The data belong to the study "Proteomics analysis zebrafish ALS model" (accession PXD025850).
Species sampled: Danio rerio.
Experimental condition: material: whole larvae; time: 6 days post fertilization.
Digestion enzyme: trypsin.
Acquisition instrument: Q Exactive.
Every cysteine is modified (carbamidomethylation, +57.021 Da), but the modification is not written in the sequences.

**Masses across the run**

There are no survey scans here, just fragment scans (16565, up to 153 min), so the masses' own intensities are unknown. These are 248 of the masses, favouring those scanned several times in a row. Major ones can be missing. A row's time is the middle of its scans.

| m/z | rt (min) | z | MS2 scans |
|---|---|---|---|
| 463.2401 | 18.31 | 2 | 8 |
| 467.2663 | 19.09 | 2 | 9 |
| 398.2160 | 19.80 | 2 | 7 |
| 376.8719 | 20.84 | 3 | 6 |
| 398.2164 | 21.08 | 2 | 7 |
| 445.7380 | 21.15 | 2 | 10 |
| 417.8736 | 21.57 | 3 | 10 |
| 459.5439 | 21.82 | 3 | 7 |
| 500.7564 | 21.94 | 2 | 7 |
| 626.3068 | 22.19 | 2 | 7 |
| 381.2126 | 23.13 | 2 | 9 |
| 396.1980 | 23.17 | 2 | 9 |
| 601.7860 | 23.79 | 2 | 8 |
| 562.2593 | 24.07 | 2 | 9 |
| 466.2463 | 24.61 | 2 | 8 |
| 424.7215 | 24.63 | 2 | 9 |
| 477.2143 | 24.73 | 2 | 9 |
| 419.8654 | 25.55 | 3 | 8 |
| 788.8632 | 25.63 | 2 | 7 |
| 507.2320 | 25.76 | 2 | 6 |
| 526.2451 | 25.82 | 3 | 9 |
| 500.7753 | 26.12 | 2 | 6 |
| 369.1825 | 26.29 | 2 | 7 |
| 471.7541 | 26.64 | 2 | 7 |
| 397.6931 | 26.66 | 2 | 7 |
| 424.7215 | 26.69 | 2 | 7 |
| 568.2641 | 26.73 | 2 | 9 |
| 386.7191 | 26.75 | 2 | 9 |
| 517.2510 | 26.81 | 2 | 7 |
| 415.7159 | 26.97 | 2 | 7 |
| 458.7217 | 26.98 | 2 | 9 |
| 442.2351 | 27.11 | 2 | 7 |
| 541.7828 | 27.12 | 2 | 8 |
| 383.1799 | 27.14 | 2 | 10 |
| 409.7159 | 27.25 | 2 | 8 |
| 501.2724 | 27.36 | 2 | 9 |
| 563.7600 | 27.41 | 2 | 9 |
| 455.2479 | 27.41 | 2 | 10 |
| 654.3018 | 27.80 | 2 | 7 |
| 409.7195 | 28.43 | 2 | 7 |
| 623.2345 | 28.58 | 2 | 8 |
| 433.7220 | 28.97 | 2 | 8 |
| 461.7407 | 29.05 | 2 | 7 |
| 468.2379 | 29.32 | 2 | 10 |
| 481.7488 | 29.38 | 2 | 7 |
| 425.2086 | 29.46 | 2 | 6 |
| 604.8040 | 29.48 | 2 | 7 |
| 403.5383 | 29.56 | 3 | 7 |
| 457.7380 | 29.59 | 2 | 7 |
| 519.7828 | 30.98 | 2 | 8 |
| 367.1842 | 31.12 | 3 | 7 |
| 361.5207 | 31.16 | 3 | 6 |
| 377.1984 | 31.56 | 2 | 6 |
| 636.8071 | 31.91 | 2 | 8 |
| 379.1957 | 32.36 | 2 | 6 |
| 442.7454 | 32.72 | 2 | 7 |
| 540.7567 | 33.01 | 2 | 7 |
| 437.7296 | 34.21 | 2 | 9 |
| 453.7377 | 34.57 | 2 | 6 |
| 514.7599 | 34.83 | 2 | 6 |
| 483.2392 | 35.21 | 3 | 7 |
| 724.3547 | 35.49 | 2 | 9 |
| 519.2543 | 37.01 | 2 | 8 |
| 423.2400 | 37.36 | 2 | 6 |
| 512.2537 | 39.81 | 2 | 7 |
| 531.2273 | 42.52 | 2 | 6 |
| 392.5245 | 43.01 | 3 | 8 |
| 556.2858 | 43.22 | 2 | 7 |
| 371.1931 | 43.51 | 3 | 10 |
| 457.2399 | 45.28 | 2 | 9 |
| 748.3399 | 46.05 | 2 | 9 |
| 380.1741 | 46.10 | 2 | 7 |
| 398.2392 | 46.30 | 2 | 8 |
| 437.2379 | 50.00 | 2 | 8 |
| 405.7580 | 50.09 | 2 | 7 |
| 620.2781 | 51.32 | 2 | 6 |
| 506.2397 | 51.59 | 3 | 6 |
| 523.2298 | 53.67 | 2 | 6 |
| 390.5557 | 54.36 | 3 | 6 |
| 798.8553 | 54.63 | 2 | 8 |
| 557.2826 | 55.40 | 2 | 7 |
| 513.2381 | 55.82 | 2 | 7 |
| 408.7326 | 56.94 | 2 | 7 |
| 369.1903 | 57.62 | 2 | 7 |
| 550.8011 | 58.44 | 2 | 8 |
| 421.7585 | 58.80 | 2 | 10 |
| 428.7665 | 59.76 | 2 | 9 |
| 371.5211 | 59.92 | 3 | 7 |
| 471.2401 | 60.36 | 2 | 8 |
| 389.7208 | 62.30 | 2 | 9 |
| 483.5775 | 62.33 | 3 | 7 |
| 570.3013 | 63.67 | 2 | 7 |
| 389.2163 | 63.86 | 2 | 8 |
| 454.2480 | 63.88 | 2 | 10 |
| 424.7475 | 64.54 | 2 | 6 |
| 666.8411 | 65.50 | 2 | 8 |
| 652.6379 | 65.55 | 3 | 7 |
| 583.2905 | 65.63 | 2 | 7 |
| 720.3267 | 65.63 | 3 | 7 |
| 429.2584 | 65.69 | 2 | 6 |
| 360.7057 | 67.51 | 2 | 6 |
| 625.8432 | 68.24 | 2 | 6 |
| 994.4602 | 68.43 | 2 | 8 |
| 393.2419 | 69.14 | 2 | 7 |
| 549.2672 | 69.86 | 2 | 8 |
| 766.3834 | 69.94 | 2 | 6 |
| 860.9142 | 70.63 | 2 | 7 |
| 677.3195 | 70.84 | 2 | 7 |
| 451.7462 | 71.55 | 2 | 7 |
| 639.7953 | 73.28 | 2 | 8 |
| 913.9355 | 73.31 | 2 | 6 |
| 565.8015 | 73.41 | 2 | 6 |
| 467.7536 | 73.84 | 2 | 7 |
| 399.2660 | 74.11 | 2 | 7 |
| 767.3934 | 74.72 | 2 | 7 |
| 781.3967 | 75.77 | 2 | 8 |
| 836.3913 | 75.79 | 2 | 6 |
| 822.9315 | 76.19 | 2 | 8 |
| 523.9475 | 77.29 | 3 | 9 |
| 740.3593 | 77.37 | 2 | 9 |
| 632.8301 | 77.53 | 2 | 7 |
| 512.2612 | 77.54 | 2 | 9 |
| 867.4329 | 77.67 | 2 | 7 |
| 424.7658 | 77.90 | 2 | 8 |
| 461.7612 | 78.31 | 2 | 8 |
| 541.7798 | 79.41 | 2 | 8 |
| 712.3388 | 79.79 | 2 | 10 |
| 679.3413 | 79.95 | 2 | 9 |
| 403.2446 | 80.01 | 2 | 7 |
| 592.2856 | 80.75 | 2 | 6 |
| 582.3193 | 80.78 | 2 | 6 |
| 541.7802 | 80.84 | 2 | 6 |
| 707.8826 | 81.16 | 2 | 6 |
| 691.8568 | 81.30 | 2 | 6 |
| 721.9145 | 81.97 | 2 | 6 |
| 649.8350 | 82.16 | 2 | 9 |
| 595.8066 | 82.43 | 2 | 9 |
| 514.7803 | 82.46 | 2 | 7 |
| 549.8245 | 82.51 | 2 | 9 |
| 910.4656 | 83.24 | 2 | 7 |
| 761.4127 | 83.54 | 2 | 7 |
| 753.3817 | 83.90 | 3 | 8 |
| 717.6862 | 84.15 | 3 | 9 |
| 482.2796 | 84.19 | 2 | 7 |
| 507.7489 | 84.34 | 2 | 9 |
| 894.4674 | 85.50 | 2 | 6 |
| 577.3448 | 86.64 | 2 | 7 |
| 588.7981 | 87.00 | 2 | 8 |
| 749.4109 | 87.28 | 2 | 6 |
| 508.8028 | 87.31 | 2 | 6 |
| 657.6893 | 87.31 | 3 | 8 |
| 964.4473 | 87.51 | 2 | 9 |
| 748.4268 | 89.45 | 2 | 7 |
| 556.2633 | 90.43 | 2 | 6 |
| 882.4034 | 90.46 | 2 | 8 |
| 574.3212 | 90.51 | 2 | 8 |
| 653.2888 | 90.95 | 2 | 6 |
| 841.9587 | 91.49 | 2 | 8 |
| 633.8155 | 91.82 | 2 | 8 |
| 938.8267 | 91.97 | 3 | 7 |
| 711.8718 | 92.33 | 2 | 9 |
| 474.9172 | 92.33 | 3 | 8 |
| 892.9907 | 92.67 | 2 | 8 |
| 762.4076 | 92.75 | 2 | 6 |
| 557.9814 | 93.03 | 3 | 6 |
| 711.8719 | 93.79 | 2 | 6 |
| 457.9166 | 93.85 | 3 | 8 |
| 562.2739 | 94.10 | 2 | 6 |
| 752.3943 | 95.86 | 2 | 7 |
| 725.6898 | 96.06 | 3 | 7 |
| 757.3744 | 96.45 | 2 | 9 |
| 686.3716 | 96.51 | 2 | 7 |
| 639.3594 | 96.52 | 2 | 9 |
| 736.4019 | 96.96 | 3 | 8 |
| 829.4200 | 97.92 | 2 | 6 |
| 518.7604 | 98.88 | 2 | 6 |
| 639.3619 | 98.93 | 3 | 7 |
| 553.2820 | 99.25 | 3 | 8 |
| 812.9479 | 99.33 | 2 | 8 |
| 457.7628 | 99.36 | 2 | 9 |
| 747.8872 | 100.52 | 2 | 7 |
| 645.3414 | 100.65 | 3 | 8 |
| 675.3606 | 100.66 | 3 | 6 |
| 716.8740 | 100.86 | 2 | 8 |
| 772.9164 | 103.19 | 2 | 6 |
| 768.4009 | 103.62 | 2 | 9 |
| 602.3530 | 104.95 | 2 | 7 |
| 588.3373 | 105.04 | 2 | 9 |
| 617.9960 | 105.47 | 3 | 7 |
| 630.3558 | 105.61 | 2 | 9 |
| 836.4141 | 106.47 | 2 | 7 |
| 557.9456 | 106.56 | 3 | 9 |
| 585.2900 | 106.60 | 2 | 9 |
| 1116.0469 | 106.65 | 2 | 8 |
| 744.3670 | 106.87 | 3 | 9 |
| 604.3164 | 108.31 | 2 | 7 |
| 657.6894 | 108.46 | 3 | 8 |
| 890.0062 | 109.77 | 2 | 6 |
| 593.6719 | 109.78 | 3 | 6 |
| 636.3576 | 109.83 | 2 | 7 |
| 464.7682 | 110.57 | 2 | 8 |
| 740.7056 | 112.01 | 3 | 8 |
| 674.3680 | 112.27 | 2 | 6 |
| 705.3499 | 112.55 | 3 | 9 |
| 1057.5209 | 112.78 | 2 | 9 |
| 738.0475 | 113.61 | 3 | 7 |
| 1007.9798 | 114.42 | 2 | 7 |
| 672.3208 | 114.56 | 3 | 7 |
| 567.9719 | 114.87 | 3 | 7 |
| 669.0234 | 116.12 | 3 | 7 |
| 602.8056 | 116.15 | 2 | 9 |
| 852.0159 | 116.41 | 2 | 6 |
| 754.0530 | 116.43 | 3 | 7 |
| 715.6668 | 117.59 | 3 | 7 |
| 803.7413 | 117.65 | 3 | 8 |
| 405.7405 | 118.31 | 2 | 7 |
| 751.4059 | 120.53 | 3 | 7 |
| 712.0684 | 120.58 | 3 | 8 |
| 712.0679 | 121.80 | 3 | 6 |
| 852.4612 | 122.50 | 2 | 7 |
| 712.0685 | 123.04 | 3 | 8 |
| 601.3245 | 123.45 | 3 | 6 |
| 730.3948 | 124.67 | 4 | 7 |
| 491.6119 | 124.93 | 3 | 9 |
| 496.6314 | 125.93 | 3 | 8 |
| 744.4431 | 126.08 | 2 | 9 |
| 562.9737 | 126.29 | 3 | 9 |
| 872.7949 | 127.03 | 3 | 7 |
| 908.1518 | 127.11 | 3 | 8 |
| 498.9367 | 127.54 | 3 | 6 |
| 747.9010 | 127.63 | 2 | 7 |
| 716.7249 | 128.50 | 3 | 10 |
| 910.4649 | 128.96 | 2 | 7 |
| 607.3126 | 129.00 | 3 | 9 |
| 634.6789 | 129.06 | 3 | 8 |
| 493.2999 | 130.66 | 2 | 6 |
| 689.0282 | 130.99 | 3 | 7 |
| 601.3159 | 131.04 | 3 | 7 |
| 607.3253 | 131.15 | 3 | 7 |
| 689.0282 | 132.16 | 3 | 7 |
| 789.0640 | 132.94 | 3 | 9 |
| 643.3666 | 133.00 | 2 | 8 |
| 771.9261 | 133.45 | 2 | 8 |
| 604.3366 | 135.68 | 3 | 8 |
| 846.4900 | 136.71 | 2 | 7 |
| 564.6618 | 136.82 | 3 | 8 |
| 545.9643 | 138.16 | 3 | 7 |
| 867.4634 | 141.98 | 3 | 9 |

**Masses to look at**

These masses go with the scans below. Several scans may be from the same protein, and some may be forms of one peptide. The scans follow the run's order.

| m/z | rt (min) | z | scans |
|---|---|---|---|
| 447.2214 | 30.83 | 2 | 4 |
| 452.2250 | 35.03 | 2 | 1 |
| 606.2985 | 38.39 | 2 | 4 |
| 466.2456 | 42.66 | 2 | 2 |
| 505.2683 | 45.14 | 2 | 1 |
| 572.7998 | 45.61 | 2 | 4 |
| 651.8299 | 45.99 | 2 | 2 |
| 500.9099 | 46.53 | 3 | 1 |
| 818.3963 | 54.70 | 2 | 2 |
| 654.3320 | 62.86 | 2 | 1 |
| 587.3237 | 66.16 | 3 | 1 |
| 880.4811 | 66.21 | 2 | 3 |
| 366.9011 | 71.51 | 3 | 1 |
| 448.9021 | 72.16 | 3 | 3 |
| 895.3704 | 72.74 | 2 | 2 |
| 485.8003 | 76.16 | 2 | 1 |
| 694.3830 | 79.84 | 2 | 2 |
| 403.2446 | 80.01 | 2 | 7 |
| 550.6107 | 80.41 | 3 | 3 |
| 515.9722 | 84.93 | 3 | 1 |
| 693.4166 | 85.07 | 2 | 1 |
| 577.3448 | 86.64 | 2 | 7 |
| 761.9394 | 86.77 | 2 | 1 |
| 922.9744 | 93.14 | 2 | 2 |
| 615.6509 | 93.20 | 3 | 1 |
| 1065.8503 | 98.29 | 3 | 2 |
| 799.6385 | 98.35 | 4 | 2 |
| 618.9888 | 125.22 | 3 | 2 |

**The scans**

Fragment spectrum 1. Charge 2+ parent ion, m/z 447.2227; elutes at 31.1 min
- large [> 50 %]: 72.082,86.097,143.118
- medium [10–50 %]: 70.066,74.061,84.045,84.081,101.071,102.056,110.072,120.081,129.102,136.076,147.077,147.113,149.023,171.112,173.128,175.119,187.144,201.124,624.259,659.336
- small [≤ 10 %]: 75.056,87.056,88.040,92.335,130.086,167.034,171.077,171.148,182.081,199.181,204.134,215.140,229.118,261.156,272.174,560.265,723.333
Call: GIVSM(ox)EGGK [almost certain, 99%]
Source protein: Gastrotropin (fabp6, Q6IMW5)
Peak annotations:
m/z 72.082: immonium V
m/z 84.045: immonium E-H2O
m/z 84.081: immonium K-NH3
m/z 86.097: immonium L/I
m/z 102.056: immonium E
m/z 129.102: y1-H2O+
m/z 130.086: y1-NH3+
m/z 143.118: a2+
m/z 147.113: y1+
m/z 171.112: b2+
m/z 204.134: y2+
m/z 261.156: y3+
m/z 560.265: y6-CH4SO+
m/z 624.259: y6+
m/z 659.336: y7-CH4SO+
m/z 723.333: y7+

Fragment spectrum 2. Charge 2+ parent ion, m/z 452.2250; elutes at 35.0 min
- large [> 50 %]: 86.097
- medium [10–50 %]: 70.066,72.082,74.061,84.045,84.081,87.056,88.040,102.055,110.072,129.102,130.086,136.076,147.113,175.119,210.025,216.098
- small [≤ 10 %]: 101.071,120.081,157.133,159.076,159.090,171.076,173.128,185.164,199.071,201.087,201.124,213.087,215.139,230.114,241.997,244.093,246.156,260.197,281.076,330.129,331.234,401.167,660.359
Call: NEAEEAIK [almost certain, 98%]
Source protein: ELAV-like protein (elavl3, A0A8M3AYA7)
Peak annotations:
m/z 84.045: immonium E-H2O
m/z 84.081: immonium K-NH3
m/z 86.097: immonium L/I
m/z 87.056: a1+
m/z 102.055: immonium E
m/z 129.102: y1-H2O+
m/z 130.086: y1-NH3+
m/z 147.113: y1+
m/z 216.098: a2+
m/z 244.093: b2+
m/z 260.197: y2+
m/z 330.129: int(EAE)
m/z 331.234: y3+
m/z 401.167: int(AEEA)
m/z 660.359: y6+

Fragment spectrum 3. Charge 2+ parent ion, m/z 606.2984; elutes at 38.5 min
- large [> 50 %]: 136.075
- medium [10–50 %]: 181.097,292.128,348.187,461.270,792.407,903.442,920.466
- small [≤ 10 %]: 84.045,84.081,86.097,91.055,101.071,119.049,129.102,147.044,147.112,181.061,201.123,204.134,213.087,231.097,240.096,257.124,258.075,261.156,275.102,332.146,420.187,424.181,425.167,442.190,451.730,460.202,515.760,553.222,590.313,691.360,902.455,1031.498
Call: YQQTTEISGGK [almost certain, 99%]
Source protein: Gastrotropin (fabp6, Q6IMW5)
Peak annotations:
m/z 84.045: immonium E-H2O
m/z 84.081: immonium K-NH3
m/z 86.097: immonium L/I
m/z 101.071: immonium Q
m/z 129.102: y1-H2O+
m/z 136.075: immonium Y
m/z 147.112: y1+
m/z 201.123: int(IS)
m/z 204.134: y2+
m/z 213.087: int(TE-H2O)
m/z 231.097: int(TE)
m/z 257.124: int(QQ)
m/z 261.156: y3+
m/z 275.102: b2-NH3+
m/z 292.128: b2+
m/z 332.146: int(TTE)
m/z 348.187: y4+
m/z 420.187: b3+
m/z 451.730: y9-H2O++
m/z 460.202: int(QTTE)
m/z 461.270: y5+
m/z 515.760: y10-H2O++
m/z 590.313: y6+
m/z 691.360: y7+
m/z 792.407: y8+
m/z 902.455: y9-H2O+
m/z 903.442: y9-NH3+
m/z 920.466: y9+
m/z 1031.498: y10-NH3+

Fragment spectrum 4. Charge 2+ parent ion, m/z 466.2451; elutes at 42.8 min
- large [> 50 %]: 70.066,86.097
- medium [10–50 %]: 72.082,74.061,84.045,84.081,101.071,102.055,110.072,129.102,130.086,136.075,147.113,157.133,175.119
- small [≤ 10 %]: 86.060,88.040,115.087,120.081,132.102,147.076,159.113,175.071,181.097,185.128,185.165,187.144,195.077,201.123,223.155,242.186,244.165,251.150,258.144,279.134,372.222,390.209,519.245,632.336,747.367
Call: LADIESQR [almost certain, 99%]
Source protein: Major vault protein (mvp, Q6P3L0)
Peak annotations:
m/z 84.045: immonium E-H2O
m/z 86.097: immonium L/I
m/z 88.040: immonium D
m/z 101.071: immonium Q
m/z 102.055: immonium E
m/z 157.133: a2+
m/z 175.119: y1+
m/z 185.128: b2+
m/z 390.209: y3+
m/z 632.336: y5+
m/z 747.367: y6+

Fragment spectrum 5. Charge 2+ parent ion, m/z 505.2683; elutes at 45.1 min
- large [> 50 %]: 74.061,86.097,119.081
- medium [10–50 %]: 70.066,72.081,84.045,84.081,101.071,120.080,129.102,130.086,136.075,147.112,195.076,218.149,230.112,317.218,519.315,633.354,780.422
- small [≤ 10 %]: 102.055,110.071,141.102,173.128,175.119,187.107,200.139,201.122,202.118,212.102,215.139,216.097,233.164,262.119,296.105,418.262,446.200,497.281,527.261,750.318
Call: TQFNTTVAK [almost certain, 99%]
Source protein: Reticulon (rtn3, Q7ZUD6)
Peak annotations:
m/z 72.081: immonium V
m/z 74.061: a1+
m/z 84.045: immonium Q-NH3
m/z 84.081: immonium K-NH3
m/z 101.071: immonium Q
m/z 120.080: immonium F
m/z 129.102: y1-H2O+
m/z 130.086: y1-NH3+
m/z 147.112: y1+
m/z 200.139: y2-H2O+
m/z 201.122: y2-NH3+
m/z 202.118: a2+
m/z 212.102: b2-H2O+
m/z 216.097: int(NT)
m/z 218.149: y2+
m/z 230.112: b2+
m/z 262.119: int(FN)
m/z 317.218: y3+
m/z 418.262: y4+
m/z 519.315: y5+
m/z 633.354: y6+
m/z 780.422: y7+

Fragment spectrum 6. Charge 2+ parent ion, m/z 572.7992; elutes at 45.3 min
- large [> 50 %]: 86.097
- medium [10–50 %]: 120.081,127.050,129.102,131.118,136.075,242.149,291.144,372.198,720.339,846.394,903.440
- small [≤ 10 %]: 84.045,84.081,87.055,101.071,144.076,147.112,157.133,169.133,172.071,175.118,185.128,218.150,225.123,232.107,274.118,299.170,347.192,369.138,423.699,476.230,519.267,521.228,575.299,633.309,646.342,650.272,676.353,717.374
Call: IQGEAAVEEAK [highly likely, 90%]
Source protein: Major vault protein (mvp, Q6P3L0)
Peak annotations:
m/z 84.045: immonium E-H2O
m/z 84.081: immonium K-NH3
m/z 86.097: immonium L/I
m/z 101.071: immonium Q
m/z 129.102: y1-H2O+
m/z 147.112: y1+
m/z 218.150: y2+
m/z 225.123: b2-NH3+
m/z 242.149: b2+
m/z 299.170: b3+
m/z 347.192: y3+
m/z 476.230: y4+
m/z 575.299: y5+
m/z 646.342: y6+
m/z 717.374: y7+
m/z 903.440: y9+

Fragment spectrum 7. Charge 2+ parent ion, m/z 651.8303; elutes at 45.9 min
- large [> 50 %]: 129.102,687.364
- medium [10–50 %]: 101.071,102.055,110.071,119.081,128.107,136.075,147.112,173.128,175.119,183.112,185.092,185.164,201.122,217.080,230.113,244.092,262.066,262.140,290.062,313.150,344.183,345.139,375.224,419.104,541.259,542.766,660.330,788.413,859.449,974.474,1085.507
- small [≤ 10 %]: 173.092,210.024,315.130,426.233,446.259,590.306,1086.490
Call: TNLWQGPFPDK [about even, 60%]
Source protein: Inactive C-alpha-formylglycine-generating enzyme 2 (sumf2, Q5XJ75), if the peptide is right
Peak annotations:
m/z 101.071: immonium Q
m/z 129.102: y1-H2O+
m/z 147.112: y1+
m/z 262.140: y2+
m/z 660.330: y6+
m/z 974.474: y8+

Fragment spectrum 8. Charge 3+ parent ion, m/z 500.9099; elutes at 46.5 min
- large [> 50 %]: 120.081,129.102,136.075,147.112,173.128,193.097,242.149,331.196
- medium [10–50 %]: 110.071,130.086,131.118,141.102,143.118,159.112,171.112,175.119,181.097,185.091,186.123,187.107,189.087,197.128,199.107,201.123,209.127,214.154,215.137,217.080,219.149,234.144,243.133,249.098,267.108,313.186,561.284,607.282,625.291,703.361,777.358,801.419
Call: EHTGISVSETEPSK [almost certain, 99%]
Source protein: Melanoma cell adhesion molecule b isoform X1 (mcamb, A0A8M2B4F9)
Peak annotations:
m/z 110.071: immonium H
m/z 129.102: y1-H2O+
m/z 130.086: y1-NH3+
m/z 147.112: y1+
m/z 234.144: y2+
m/z 249.098: b2-H2O+
m/z 267.108: b2+
m/z 313.186: y3-H2O+
m/z 331.196: y3+
m/z 561.284: y5+
m/z 607.282: b6-H2O+
m/z 625.291: b6+
m/z 777.358: y7+

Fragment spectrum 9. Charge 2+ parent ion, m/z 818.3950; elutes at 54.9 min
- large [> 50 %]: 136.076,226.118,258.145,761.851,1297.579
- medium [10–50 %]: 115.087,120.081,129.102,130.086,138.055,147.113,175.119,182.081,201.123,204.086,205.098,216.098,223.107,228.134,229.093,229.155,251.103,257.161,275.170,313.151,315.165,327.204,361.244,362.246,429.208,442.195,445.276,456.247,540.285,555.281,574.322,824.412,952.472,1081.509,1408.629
Call: IPQSEEGASYEGIQK [almost certain, 99%]
Source protein: 10-formyltetrahydrofolate dehydrogenase (aldh1l2, A0A8M1RK21)
Peak annotations:
m/z 129.102: y1-H2O+
m/z 130.086: y1-NH3+
m/z 136.076: immonium Y
m/z 147.113: y1+
m/z 216.098: int(QS)
m/z 223.107: int(SY-CO)
m/z 226.118: int(PQ)
m/z 251.103: int(SY)
m/z 257.161: y2-H2O+
m/z 258.145: y2-NH3+
m/z 275.170: y2+
m/z 313.151: int(PQS)
m/z 442.195: int(PQSE)
m/z 445.276: y4+
m/z 555.281: b5+
m/z 574.322: y5+
m/z 761.851: y14++
m/z 824.412: y7+
m/z 952.472: y9+
m/z 1081.509: y10+
m/z 1297.579: y12+
m/z 1408.629: y13-NH3+

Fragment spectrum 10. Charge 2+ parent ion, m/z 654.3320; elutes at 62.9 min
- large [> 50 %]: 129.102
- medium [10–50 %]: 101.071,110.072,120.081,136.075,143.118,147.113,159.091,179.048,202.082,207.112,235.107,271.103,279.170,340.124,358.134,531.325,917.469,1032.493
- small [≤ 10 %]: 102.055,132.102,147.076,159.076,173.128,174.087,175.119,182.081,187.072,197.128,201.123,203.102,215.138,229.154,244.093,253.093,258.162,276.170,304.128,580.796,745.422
Call: FKDGDVDGVLSR [almost certain, 99%]
Source protein: 10-formyltetrahydrofolate dehydrogenase (aldh1l2, A0A8M1RK21)
Peak annotations:
m/z 120.081: immonium F
m/z 175.119: y1+
m/z 258.162: b2-H2O+
m/z 276.170: b2+
m/z 531.325: y5+
m/z 580.796: y11++
m/z 745.422: y7+
m/z 917.469: y9+
m/z 1032.493: y10+

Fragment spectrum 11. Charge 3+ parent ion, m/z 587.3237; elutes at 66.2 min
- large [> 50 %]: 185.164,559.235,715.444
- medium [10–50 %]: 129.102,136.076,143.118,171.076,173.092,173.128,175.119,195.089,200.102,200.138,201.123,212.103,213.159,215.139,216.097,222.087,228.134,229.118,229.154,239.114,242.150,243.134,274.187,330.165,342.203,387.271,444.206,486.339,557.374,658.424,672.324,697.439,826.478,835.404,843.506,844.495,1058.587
Call: LVETSTASGAQGTAVLVR [almost certain, 99%]
Source protein: Gastrotropin (fabp6, Q6IMW5)
Peak annotations:
m/z 173.092: int(TA)
m/z 175.119: y1+
m/z 185.164: a2+
m/z 200.102: int(AQ)
m/z 201.123: int(VE-CO)
m/z 213.159: b2+
m/z 216.097: int(ASG)
m/z 229.118: int(VE)
m/z 274.187: y2+
m/z 330.165: int(VET)
m/z 342.203: b3+
m/z 387.271: y3+
m/z 486.339: y4+
m/z 557.374: y5+
m/z 658.424: y6+
m/z 697.439: y7-H2O+
m/z 715.444: y7+
m/z 826.478: y8-NH3+
m/z 843.506: y8+
m/z 1058.587: y11+

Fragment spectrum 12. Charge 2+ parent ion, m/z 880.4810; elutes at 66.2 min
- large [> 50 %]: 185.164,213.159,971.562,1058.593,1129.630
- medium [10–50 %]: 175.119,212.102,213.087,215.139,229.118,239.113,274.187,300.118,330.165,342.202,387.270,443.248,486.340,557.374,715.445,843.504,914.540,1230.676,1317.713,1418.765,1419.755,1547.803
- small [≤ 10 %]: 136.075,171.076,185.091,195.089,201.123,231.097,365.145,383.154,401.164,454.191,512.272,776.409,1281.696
Same neutral mass as scan 11, at another charge and at about the same time. Recurring here: scan 11's y1+, y2+, y3+, y4+, y5+, y7+, y8+ and y11+.
Call: LVETSTASGAQGTAVLVR [almost certain, 99%]
Source protein: Gastrotropin (fabp6, Q6IMW5)
Peak annotations:
m/z 175.119: y1+
m/z 185.164: a2+
m/z 201.123: int(VE-CO)
m/z 213.087: int(ET-H2O)
m/z 213.159: b2+
m/z 229.118: int(VE)
m/z 231.097: int(ET)
m/z 274.187: y2+
m/z 330.165: int(VET)
m/z 342.202: b3+
m/z 387.270: y3+
m/z 443.248: b4+
m/z 486.340: y4+
m/z 512.272: b5-H2O+
m/z 557.374: y5+
m/z 715.445: y7+
m/z 843.504: y8+
m/z 914.540: y9+
m/z 971.562: y10+
m/z 1058.593: y11+
m/z 1129.630: y12+
m/z 1230.676: y13+
m/z 1317.713: y14+
m/z 1418.765: y15+
m/z 1547.803: y16+

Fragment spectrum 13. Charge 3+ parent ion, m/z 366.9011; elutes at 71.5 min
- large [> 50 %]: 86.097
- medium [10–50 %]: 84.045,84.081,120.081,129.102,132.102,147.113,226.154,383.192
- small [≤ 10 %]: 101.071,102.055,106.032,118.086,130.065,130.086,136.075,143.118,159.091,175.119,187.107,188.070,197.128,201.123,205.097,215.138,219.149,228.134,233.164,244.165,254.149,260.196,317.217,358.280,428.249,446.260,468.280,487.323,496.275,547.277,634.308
Call: KVLQALEGLK [highly likely, 90%]
Source protein: Small ribosomal subunit protein eS19 (rps19, A0A0R4IJ49)
Peak annotations:
m/z 84.045: immonium E-H2O
m/z 84.081: immonium K-NH3
m/z 86.097: immonium L/I
m/z 101.071: immonium Q
m/z 102.055: immonium E
m/z 129.102: y1-H2O+
m/z 130.086: y1-NH3+
m/z 147.113: y1+
m/z 226.154: b4-H2O++
m/z 260.196: y2+
m/z 317.217: y3+
m/z 428.249: y4-H2O+
m/z 446.260: y4+
m/z 468.280: b9-NH3++

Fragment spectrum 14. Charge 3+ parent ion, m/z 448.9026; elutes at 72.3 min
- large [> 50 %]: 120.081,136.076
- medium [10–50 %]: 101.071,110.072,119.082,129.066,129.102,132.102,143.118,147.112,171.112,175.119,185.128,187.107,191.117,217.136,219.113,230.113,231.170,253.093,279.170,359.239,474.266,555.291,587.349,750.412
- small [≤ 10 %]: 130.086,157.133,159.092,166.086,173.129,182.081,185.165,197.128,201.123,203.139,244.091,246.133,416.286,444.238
Call: TQIDHYIDIAR [almost certain, 99%]
Source protein: Reticulon (rtn3, Q7ZUD6)
Peak annotations:
m/z 101.071: immonium Q
m/z 110.072: immonium H
m/z 136.076: immonium Y
m/z 175.119: y1+
m/z 230.113: b2+
m/z 359.239: y3+
m/z 444.238: y7++
m/z 474.266: y4+
m/z 587.349: y5+
m/z 750.412: y6+

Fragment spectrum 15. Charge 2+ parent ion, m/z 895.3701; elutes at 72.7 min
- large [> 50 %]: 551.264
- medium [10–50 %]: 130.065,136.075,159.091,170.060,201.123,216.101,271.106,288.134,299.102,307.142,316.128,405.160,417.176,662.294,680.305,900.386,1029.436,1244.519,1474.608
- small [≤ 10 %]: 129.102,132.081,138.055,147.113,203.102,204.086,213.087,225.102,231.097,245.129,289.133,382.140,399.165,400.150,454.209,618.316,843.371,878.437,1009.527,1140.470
Call: WETESQEGYEPFCK [almost certain, 99%]
Source protein: Gastrotropin (fabp6, Q6IMW5)
Peak annotations:
m/z 129.102: y1-H2O+
m/z 136.075: immonium Y
m/z 147.113: y1+
m/z 159.091: immonium W
m/z 203.102: int(ET-CO)
m/z 213.087: int(ET-H2O)
m/z 231.097: int(ET)
m/z 245.129: int(PF)
m/z 288.134: a2+
m/z 289.133: y2-H2O+
m/z 307.142: y2+
m/z 316.128: b2+
m/z 399.165: b3-H2O+
m/z 405.160: int(PFC)
m/z 417.176: b3+
m/z 454.209: y3+
m/z 551.264: y4+
m/z 662.294: y5-H2O+
m/z 680.305: y5+
m/z 843.371: y6+
m/z 900.386: y7+
m/z 1029.436: y8+
m/z 1140.470: y9-NH3+
m/z 1244.519: y10+
m/z 1474.608: y12+

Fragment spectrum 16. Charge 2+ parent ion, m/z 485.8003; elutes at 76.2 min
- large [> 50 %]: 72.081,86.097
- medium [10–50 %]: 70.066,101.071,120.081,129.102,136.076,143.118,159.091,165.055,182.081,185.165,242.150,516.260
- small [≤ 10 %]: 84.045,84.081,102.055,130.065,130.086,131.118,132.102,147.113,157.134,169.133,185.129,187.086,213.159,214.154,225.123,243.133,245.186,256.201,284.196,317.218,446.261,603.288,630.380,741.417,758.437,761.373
Compared with scan 13, the neutral mass is about 128.10 Da lighter. The peaks in common include that scan's y1+, y3+ and y4+.
Call: VLQALEGLK [almost certain, 99%]
Source protein: Small ribosomal subunit protein eS19 (rps19, A0A0R4IJ49)
Peak annotations:
m/z 72.081: immonium V
m/z 84.045: immonium E-H2O
m/z 84.081: immonium K-NH3
m/z 86.097: immonium L/I
m/z 101.071: immonium Q
m/z 102.055: immonium E
m/z 129.102: y1-H2O+
m/z 130.086: y1-NH3+
m/z 147.113: y1+
m/z 157.134: int(AL-CO)
m/z 185.129: int(AL)
m/z 185.165: a2+
m/z 213.159: b2+
m/z 214.154: int(LQ-CO)
m/z 225.123: int(LE-H2O)
m/z 242.150: int(LQ)
m/z 243.133: int(LE)
m/z 317.218: y3+
m/z 446.261: y4+
m/z 630.380: y6+
m/z 741.417: y7-NH3+
m/z 758.437: y7+

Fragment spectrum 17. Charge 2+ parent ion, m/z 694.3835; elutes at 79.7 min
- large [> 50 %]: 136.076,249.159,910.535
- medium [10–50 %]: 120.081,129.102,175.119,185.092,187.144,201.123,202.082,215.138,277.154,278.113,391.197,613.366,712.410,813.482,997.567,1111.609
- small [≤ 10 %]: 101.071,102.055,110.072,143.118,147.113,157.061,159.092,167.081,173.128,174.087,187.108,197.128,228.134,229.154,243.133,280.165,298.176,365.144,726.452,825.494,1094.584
Call: IYNSPSLPVIER [almost certain, 99%]
Source protein: Melanoma cell adhesion molecule b isoform X1 (mcamb, A0A8M2B4F9)
Peak annotations:
m/z 102.055: immonium E
m/z 136.076: immonium Y
m/z 167.081: int(SP-H2O)
m/z 173.128: int(SL-CO)
m/z 174.087: int(NS-CO)
m/z 175.119: y1+
m/z 185.092: int(SP)
m/z 197.128: int(PV)
m/z 201.123: int(SL)
m/z 202.082: int(NS)
m/z 215.138: int(IE-CO)
m/z 243.133: int(IE)
m/z 249.159: a2+
m/z 277.154: b2+
m/z 278.113: int(YN)
m/z 280.165: int(PSL-H2O)
m/z 298.176: int(PSL)
m/z 365.144: int(YNS)
m/z 391.197: b3+
m/z 613.366: y5+
m/z 726.452: y6+
m/z 813.482: y7+
m/z 910.535: y8+
m/z 997.567: y9+
m/z 1094.584: y10-NH3+
m/z 1111.609: y10+

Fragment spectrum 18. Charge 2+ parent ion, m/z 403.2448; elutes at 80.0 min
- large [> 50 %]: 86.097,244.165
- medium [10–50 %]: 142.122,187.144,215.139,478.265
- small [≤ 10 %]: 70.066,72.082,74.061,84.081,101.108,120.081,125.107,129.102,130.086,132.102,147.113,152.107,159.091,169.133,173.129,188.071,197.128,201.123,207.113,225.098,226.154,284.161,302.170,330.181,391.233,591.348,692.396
Call: LTISFPK [almost certain, 99%]
Source protein: Gastrotropin (fabp6, Q6IMW5)
Peak annotations:
m/z 70.066: immonium P
m/z 74.061: immonium T
m/z 84.081: immonium K-NH3
m/z 86.097: immonium L/I
m/z 101.108: immonium K
m/z 120.081: immonium F
m/z 129.102: y1-H2O+
m/z 130.086: y1-NH3+
m/z 147.113: y1+
m/z 173.129: int(IS-CO)
m/z 187.144: a2+
m/z 197.128: b2-H2O+
m/z 201.123: int(IS)
m/z 215.139: b2+
m/z 226.154: y2-H2O+
m/z 244.165: y2+
m/z 284.161: int(TIS-H2O)
m/z 302.170: int(TIS)
m/z 391.233: y3+
m/z 478.265: y4+
m/z 591.348: y5+
m/z 692.396: y6+

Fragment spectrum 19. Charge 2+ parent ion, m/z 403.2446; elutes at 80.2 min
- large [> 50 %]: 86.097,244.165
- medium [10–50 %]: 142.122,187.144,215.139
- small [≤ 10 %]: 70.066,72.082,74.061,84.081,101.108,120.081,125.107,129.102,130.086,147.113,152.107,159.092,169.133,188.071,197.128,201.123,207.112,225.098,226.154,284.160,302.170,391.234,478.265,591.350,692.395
The same precursor as scan 18 and at about the same time. The peaks in common include scan 18's b2+, y1+, y2+, y3+, y4+, y5+ and y6+.
Call: LTISFPK [almost certain, 99%]
Source protein: Gastrotropin (fabp6, Q6IMW5)
Peak annotations:
m/z 70.066: immonium P
m/z 74.061: immonium T
m/z 84.081: immonium K-NH3
m/z 86.097: immonium L/I
m/z 101.108: immonium K
m/z 120.081: immonium F
m/z 129.102: y1-H2O+
m/z 130.086: y1-NH3+
m/z 147.113: y1+
m/z 187.144: a2+
m/z 197.128: b2-H2O+
m/z 201.123: int(IS)
m/z 215.139: b2+
m/z 226.154: y2-H2O+
m/z 244.165: y2+
m/z 284.160: int(TIS-H2O)
m/z 302.170: int(TIS)
m/z 391.234: y3+
m/z 478.265: y4+
m/z 591.350: y5+
m/z 692.395: y6+

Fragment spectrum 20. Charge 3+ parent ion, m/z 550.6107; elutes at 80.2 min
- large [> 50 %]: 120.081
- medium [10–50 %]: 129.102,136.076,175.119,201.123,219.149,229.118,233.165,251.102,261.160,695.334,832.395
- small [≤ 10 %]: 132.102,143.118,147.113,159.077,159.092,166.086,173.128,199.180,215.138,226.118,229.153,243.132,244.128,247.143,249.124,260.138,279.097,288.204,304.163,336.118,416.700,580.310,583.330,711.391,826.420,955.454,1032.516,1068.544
Call: LFVEESIHDEYIR [almost certain, 99%]
Source protein: 10-formyltetrahydrofolate dehydrogenase (aldh1l2, A0A8M1RK21)
Peak annotations:
m/z 120.081: immonium F
m/z 136.076: immonium Y
m/z 173.128: int(SI-CO)
m/z 175.119: y1+
m/z 201.123: int(SI)
m/z 219.149: int(FV-CO)
m/z 229.118: int(VE)
m/z 233.165: a2+
m/z 247.143: int(FV)
m/z 261.160: b2+
m/z 288.204: y2+
m/z 416.700: y6++
m/z 580.310: y4+
m/z 695.334: y5+
m/z 832.395: y6+
m/z 1032.516: y8+

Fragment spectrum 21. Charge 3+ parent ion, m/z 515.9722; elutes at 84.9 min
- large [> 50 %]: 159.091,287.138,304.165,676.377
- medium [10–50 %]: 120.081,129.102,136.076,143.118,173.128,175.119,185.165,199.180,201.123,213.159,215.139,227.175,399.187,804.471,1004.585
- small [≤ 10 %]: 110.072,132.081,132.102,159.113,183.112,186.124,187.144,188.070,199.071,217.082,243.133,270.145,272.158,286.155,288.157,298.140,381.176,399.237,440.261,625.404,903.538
Call: ILESVTVKPSGLFR [highly likely, 90%]
Source protein: Melanoma cell adhesion molecule b isoform X1 (mcamb, A0A8M2B4F9)
Peak annotations:
m/z 120.081: immonium F
m/z 175.119: y1+
m/z 199.180: a2+
m/z 227.175: b2+
m/z 270.145: int(SVT-H2O)
m/z 288.157: int(SVT)
m/z 676.377: y6+
m/z 804.471: y7+
m/z 903.538: y8+
m/z 1004.585: y9+

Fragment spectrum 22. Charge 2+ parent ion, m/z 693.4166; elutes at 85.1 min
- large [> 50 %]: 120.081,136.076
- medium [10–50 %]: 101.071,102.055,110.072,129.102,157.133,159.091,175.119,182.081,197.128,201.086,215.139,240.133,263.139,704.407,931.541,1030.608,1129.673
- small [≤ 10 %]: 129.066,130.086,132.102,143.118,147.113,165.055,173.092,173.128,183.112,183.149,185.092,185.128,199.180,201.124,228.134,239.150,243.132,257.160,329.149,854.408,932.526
Call: KQVVNIPSFVVR [highly likely, 90%]
Source protein: Small ribosomal subunit protein uS4 (rps9, Q6P5M3)
Peak annotations:
m/z 101.071: immonium Q
m/z 120.081: immonium F
m/z 175.119: y1+
m/z 239.150: b2-H2O+
m/z 240.133: b2-NH3+
m/z 257.160: b2+
m/z 704.407: y6+
m/z 931.541: y8+
m/z 1030.608: y9+
m/z 1129.673: y10+

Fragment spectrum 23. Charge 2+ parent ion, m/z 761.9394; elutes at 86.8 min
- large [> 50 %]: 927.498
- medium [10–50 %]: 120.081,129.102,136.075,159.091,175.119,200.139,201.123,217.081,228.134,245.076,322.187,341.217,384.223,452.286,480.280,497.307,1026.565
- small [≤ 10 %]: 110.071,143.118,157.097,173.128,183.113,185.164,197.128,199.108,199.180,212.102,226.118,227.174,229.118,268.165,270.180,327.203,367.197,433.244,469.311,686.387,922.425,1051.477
Call: GVINIVPGSGGLVGQR [highly likely, 90%]
Source protein: 10-formyltetrahydrofolate dehydrogenase (aldh1l2, A0A8M1RK21)
Peak annotations:
m/z 129.102: a2+
m/z 157.097: b2+
m/z 175.119: y1+
m/z 228.134: int(GGL)
m/z 270.180: b3+
m/z 327.203: int(VIN)
m/z 341.217: int(INI)
m/z 367.197: b4-NH3+
m/z 384.223: b4+
m/z 469.311: a5+
m/z 480.280: b5-NH3+
m/z 497.307: b5+
m/z 686.387: y7+
m/z 927.498: y10+
m/z 1026.565: y11+

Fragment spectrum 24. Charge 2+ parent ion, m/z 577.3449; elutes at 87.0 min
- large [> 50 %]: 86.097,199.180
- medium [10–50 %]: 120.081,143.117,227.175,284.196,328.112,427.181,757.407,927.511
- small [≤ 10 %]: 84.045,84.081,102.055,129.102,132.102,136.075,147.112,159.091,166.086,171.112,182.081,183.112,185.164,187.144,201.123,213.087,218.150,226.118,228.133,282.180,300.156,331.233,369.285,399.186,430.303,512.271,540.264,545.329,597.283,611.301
Call: LIGIPDDVIAK [almost certain, 99%]
Source protein: Gastrotropin (fabp6, Q6IMW5)
Peak annotations:
m/z 84.081: immonium K-NH3
m/z 86.097: immonium L/I
m/z 129.102: y1-H2O+
m/z 143.117: int(IG-CO)
m/z 147.112: y1+
m/z 171.112: int(IG)
m/z 199.180: a2+
m/z 201.123: y2-NH3+
m/z 213.087: int(PD)
m/z 218.150: y2+
m/z 227.175: b2+
m/z 284.196: b3+
m/z 328.112: int(PDD)
m/z 331.233: y3+
m/z 427.181: int(PDDV)
m/z 430.303: y4+
m/z 540.264: int(PDDVI)
m/z 545.329: y5+
m/z 611.301: int(PDDVIA)
m/z 757.407: y7+
m/z 927.511: y9+

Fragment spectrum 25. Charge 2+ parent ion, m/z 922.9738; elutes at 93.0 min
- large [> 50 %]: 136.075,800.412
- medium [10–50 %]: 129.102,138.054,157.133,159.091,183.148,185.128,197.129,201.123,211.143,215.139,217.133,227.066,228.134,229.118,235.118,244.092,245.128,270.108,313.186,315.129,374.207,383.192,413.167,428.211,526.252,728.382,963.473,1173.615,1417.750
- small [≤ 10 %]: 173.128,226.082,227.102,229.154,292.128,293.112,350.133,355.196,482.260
Call: LAQDPFPLYPGEEIQK [highly likely, 90%]
Source protein: Major vault protein (mvp, Q6P3L0)
Peak annotations:
m/z 129.102: y1-H2O+
m/z 136.075: immonium Y
m/z 157.133: a2+
m/z 185.128: b2+
m/z 313.186: b3+
m/z 315.129: int(AQD)
m/z 374.207: int(PLY)
m/z 413.167: int(PGEE)
m/z 428.211: b4+
m/z 526.252: int(PGEEI)
m/z 800.412: y7+
m/z 963.473: y8+
m/z 1173.615: y10+
m/z 1417.750: y12+

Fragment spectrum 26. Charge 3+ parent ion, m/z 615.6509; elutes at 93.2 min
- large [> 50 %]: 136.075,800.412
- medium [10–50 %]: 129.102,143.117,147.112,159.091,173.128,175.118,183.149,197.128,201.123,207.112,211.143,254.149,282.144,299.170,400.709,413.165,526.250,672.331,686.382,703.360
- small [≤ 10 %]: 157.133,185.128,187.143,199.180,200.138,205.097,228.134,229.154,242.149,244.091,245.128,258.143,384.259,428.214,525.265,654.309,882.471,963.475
Same neutral mass as scan 25, at another charge and at about the same time. Recurring here: that scan's b2+, b4+, y7+ and y8+.
Call: LAQDPFPLYPGEEIQK [almost certain, 99%]
Source protein: Major vault protein (mvp, Q6P3L0)
Peak annotations:
m/z 129.102: y1-H2O+
m/z 136.075: immonium Y
m/z 147.112: y1+
m/z 157.133: a2+
m/z 183.149: int(PL-CO)
m/z 185.128: b2+
m/z 211.143: int(PL)
m/z 242.149: int(IQ)
m/z 244.091: int(QD)
m/z 245.128: int(PF)
m/z 258.143: y2-NH3+
m/z 400.709: y7++
m/z 413.165: int(PGEE)
m/z 428.214: b4+
m/z 525.265: b5+
m/z 526.250: int(PGEEI)
m/z 654.309: int(PGEEIQ)
m/z 672.331: b6+
m/z 703.360: y6+
m/z 800.412: y7+
m/z 882.471: b8+
m/z 963.475: y8+

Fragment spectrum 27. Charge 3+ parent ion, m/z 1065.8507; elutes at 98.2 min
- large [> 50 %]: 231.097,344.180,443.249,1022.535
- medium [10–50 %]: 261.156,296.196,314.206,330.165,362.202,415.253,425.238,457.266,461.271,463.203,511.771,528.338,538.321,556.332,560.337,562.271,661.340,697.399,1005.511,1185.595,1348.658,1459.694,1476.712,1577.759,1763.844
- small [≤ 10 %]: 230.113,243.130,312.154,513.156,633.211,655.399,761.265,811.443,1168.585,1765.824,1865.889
Call: LVTEIVQNGDDFTWTQYYPNNHVVTNK [almost certain, 99%]
Source protein: Gastrotropin (fabp6, Q6IMW5)
Peak annotations:
m/z 230.113: int(TQ)
m/z 231.097: int(TE)
m/z 261.156: y2+
m/z 296.196: b3-H2O+
m/z 312.154: int(VTE-H2O)
m/z 314.206: b3+
m/z 330.165: int(VTE)
m/z 344.180: int(TEI)
m/z 362.202: y3+
m/z 415.253: a4+
m/z 425.238: b4-H2O+
m/z 443.249: b4+
m/z 461.271: y4+
m/z 463.203: int(PNNH)
m/z 511.771: y9++
m/z 528.338: a5+
m/z 538.321: b5-H2O+
m/z 556.332: b5+
m/z 560.337: y5+
m/z 562.271: int(PNNHV)
m/z 655.399: b6+
m/z 661.340: int(PNNHVV)
m/z 697.399: y6+
m/z 811.443: y7+
m/z 1005.511: y9-NH3+
m/z 1022.535: y9+
m/z 1185.595: y10+
m/z 1348.658: y11+
m/z 1459.694: y12-NH3+
m/z 1476.712: y12+
m/z 1577.759: y13+
m/z 1763.844: y14+

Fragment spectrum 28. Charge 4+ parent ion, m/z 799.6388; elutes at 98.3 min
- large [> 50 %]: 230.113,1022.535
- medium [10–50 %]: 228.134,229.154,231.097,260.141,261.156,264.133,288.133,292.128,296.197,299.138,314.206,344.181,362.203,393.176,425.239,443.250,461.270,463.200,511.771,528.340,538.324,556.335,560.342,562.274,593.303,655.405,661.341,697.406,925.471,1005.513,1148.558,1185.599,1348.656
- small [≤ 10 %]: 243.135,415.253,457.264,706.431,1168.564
The same neutral mass as scan 27, in a different charge state and at about the same time. The peaks in common include that scan's y3+, y4+, y5+, y6+, y9+, y9++, y10+ and y11+.
Call: LVTEIVQNGDDFTWTQYYPNNHVVTNK [almost certain, 99%]
Source protein: Gastrotropin (fabp6, Q6IMW5)
Peak annotations:
m/z 228.134: int(VQ)
m/z 230.113: int(TQ)
m/z 231.097: int(TE)
m/z 243.135: int(EI)
m/z 260.141: int(TW-CO)
m/z 261.156: y2+
m/z 264.133: int(QY-CO)
m/z 288.133: int(TW)
m/z 292.128: int(QY)
m/z 296.197: b3-H2O+
m/z 314.206: b3+
m/z 344.181: int(TEI)
m/z 362.203: y3+
m/z 393.176: int(TQY)
m/z 415.253: a4+
m/z 425.239: b4-H2O+
m/z 443.250: b4+
m/z 461.270: y4+
m/z 463.200: int(PNNH)
m/z 511.771: y9++
m/z 528.340: a5+
m/z 538.324: b5-H2O+
m/z 556.335: b5+
m/z 560.342: y5+
m/z 562.274: int(PNNHV)
m/z 593.303: y10++
m/z 655.405: b6+
m/z 661.341: int(PNNHVV)
m/z 697.406: y6+
m/z 1005.513: y9-NH3+
m/z 1022.535: y9+
m/z 1168.564: y10-NH3+
m/z 1185.599: y10+
m/z 1348.656: y11+

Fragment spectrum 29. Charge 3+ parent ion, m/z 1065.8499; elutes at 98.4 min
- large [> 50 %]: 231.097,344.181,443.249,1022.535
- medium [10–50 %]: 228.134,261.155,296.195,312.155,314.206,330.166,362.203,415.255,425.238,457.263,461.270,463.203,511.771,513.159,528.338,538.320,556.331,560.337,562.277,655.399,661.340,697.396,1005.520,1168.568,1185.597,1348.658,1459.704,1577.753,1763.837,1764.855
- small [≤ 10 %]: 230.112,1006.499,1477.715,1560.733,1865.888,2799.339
Same neutral mass as scan 28, in a different charge state and at about the same time. Recurring here: that scan's y3+, y4+, y5+, y6+, y9+, y9++, y10+ and y11+.
Call: LVTEIVQNGDDFTWTQYYPNNHVVTNK [almost certain, 99%]
Source protein: Gastrotropin (fabp6, Q6IMW5)
Peak annotations:
m/z 228.134: int(VQ)
m/z 230.112: int(TQ)
m/z 231.097: int(TE)
m/z 261.155: y2+
m/z 296.195: b3-H2O+
m/z 312.155: int(VTE-H2O)
m/z 314.206: b3+
m/z 330.166: int(VTE)
m/z 344.181: int(TEI)
m/z 362.203: y3+
m/z 415.255: a4+
m/z 425.238: b4-H2O+
m/z 443.249: b4+
m/z 461.270: y4+
m/z 463.203: int(PNNH)
m/z 511.771: y9++
m/z 528.338: a5+
m/z 538.320: b5-H2O+
m/z 556.331: b5+
m/z 560.337: y5+
m/z 655.399: b6+
m/z 661.340: int(PNNHVV)
m/z 697.396: y6+
m/z 1022.535: y9+
m/z 1168.568: y10-NH3+
m/z 1185.597: y10+
m/z 1348.658: y11+
m/z 1459.704: y12-NH3+
m/z 1560.733: y13-NH3+
m/z 1577.753: y13+
m/z 1763.837: y14+
m/z 1764.855: y14+ isotope

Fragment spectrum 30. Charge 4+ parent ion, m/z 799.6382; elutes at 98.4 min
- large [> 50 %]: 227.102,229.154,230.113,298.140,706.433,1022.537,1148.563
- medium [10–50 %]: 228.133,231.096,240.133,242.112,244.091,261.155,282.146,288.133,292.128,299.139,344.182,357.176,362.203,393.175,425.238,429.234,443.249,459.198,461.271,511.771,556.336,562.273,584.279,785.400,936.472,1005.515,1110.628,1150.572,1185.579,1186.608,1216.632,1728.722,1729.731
Same precursor as scan 28 and at about the same time. The peaks in common include scan 28's b4+, b5+, y2+, y3+, y4+, y9+ and y9++.
Call: LVTEIVQNGDDFTWTQYYPNNHVVTNK [highly likely, 90%]
Source protein: Gastrotropin (fabp6, Q6IMW5)
Peak annotations:
m/z 261.155: y2+
m/z 344.182: int(TEI)
m/z 362.203: y3+
m/z 393.175: int(TQY)
m/z 425.238: b4-H2O+
m/z 443.249: b4+
m/z 461.271: y4+
m/z 511.771: y9++
m/z 556.336: b5+
m/z 562.273: int(PNNHV)
m/z 1005.515: y9-NH3+
m/z 1022.537: y9+

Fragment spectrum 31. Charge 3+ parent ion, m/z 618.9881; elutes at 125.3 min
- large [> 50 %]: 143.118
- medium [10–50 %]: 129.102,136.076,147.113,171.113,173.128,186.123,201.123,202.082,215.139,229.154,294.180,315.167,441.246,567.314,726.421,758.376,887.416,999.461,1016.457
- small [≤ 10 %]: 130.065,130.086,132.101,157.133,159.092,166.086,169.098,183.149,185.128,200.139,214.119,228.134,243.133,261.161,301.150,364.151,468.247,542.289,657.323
Call: GILSNVAAIEETTDFFK [almost certain, 99%]
Source protein: 10-formyltetrahydrofolate dehydrogenase (aldh1l2, A0A8M1RK21)
Peak annotations:
m/z 129.102: y1-H2O+
m/z 130.086: y1-NH3+
m/z 143.118: a2+
m/z 147.113: y1+
m/z 157.133: int(AI-CO)
m/z 171.113: b2+
m/z 173.128: int(LS-CO)
m/z 185.128: int(AI)
m/z 186.123: int(NV-CO)
m/z 201.123: int(LS)
m/z 202.082: int(SN)
m/z 214.119: int(NV)
m/z 215.139: int(IE-CO)
m/z 243.133: int(IE)
m/z 294.180: y2+
m/z 301.150: int(SNV)
m/z 315.167: int(LSN)
m/z 364.151: int(TDF)
m/z 441.246: y3+
m/z 468.247: b5-NH3+
m/z 567.314: b6-NH3+
m/z 657.323: y5+
m/z 726.421: b8+
m/z 758.376: y6+
m/z 887.416: y7+
m/z 1016.457: y8+

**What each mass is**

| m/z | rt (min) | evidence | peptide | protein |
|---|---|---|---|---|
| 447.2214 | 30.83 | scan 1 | GIVSM(ox)EGGK | fabp6 |
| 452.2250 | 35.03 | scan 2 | NEAEEAIK | elavl3 |
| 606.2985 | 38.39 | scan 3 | YQQTTEISGGK | fabp6 |
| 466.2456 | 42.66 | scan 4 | LADIESQR | mvp |
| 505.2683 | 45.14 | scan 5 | TQFNTTVAK | rtn3 |
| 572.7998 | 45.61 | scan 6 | IQGEAAVEEAK | mvp |
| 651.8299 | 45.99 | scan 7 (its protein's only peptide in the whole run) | TNLWQGPFPDK (uncertain) | sumf2, if the peptide is right (rests on one peptide) |
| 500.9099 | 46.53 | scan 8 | EHTGISVSETEPSK | mcamb |
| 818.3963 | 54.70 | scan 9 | IPQSEEGASYEGIQK | aldh1l2 |
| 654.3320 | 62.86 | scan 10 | FKDGDVDGVLSR | aldh1l2 |
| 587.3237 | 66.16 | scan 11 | LVETSTASGAQGTAVLVR | fabp6 |
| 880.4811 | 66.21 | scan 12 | LVETSTASGAQGTAVLVR | fabp6 |
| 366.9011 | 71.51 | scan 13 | KVLQALEGLK | rps19 |
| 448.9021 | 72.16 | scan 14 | TQIDHYIDIAR | rtn3 |
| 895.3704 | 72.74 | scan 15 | WETESQEGYEPFCK | fabp6 |
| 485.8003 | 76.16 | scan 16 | VLQALEGLK | rps19 |
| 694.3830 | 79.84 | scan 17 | IYNSPSLPVIER | mcamb |
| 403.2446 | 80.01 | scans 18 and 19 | LTISFPK | fabp6 |
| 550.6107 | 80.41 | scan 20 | LFVEESIHDEYIR | aldh1l2 |
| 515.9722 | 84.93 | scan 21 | ILESVTVKPSGLFR | mcamb |
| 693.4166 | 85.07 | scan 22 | KQVVNIPSFVVR | rps9 |
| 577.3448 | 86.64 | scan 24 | LIGIPDDVIAK | fabp6 |
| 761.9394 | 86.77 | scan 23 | GVINIVPGSGGLVGQR | aldh1l2 |
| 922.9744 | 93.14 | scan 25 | LAQDPFPLYPGEEIQK | mvp |
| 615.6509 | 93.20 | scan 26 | LAQDPFPLYPGEEIQK | mvp |
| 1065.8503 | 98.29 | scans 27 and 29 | LVTEIVQNGDDFTWTQYYPNNHVVTNK | fabp6 |
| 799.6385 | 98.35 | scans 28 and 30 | LVTEIVQNGDDFTWTQYYPNNHVVTNK | fabp6 |
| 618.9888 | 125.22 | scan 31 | GILSNVAAIEETTDFFK | aldh1l2 |

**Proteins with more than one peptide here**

- Scans 1, 3, 11, 12, 15, 18, 19, 24, 27, 28, 29 and 30: 7 peptides of Gastrotropin (fabp6, Q6IMW5). These scans cover residues 7-31, 37-63 and 82-126 of its 131 residues.
- Scans 4, 6, 25 and 26: 3 peptides of Major vault protein (mvp, Q6P3L0). These scans cover residues 96-111, 739-749 and 791-798 of its 863 residues.
- Scans 5 and 14: 2 peptides of Reticulon (rtn3, Q7ZUD6). These scans cover residues 187-206 of its 221 residues.
- Scans 8, 17 and 21: 3 peptides of Melanoma cell adhesion molecule b isoform X1 (mcamb, A0A8M2B4F9). These scans cover residues 139-164 and 197-210 of its 630 residues.
- Scans 9, 10, 20, 23 and 31: 5 peptides of 10-formyltetrahydrofolate dehydrogenase (aldh1l2, A0A8M1RK21). These scans cover residues 213-227, 354-370, 642-657, 734-746 and 836-847 of its 923 residues.
- Scans 13 and 16: 2 peptides of Small ribosomal subunit protein eS19 (rps19, A0A0R4IJ49). These scans cover residues 109-118 of its 152 residues.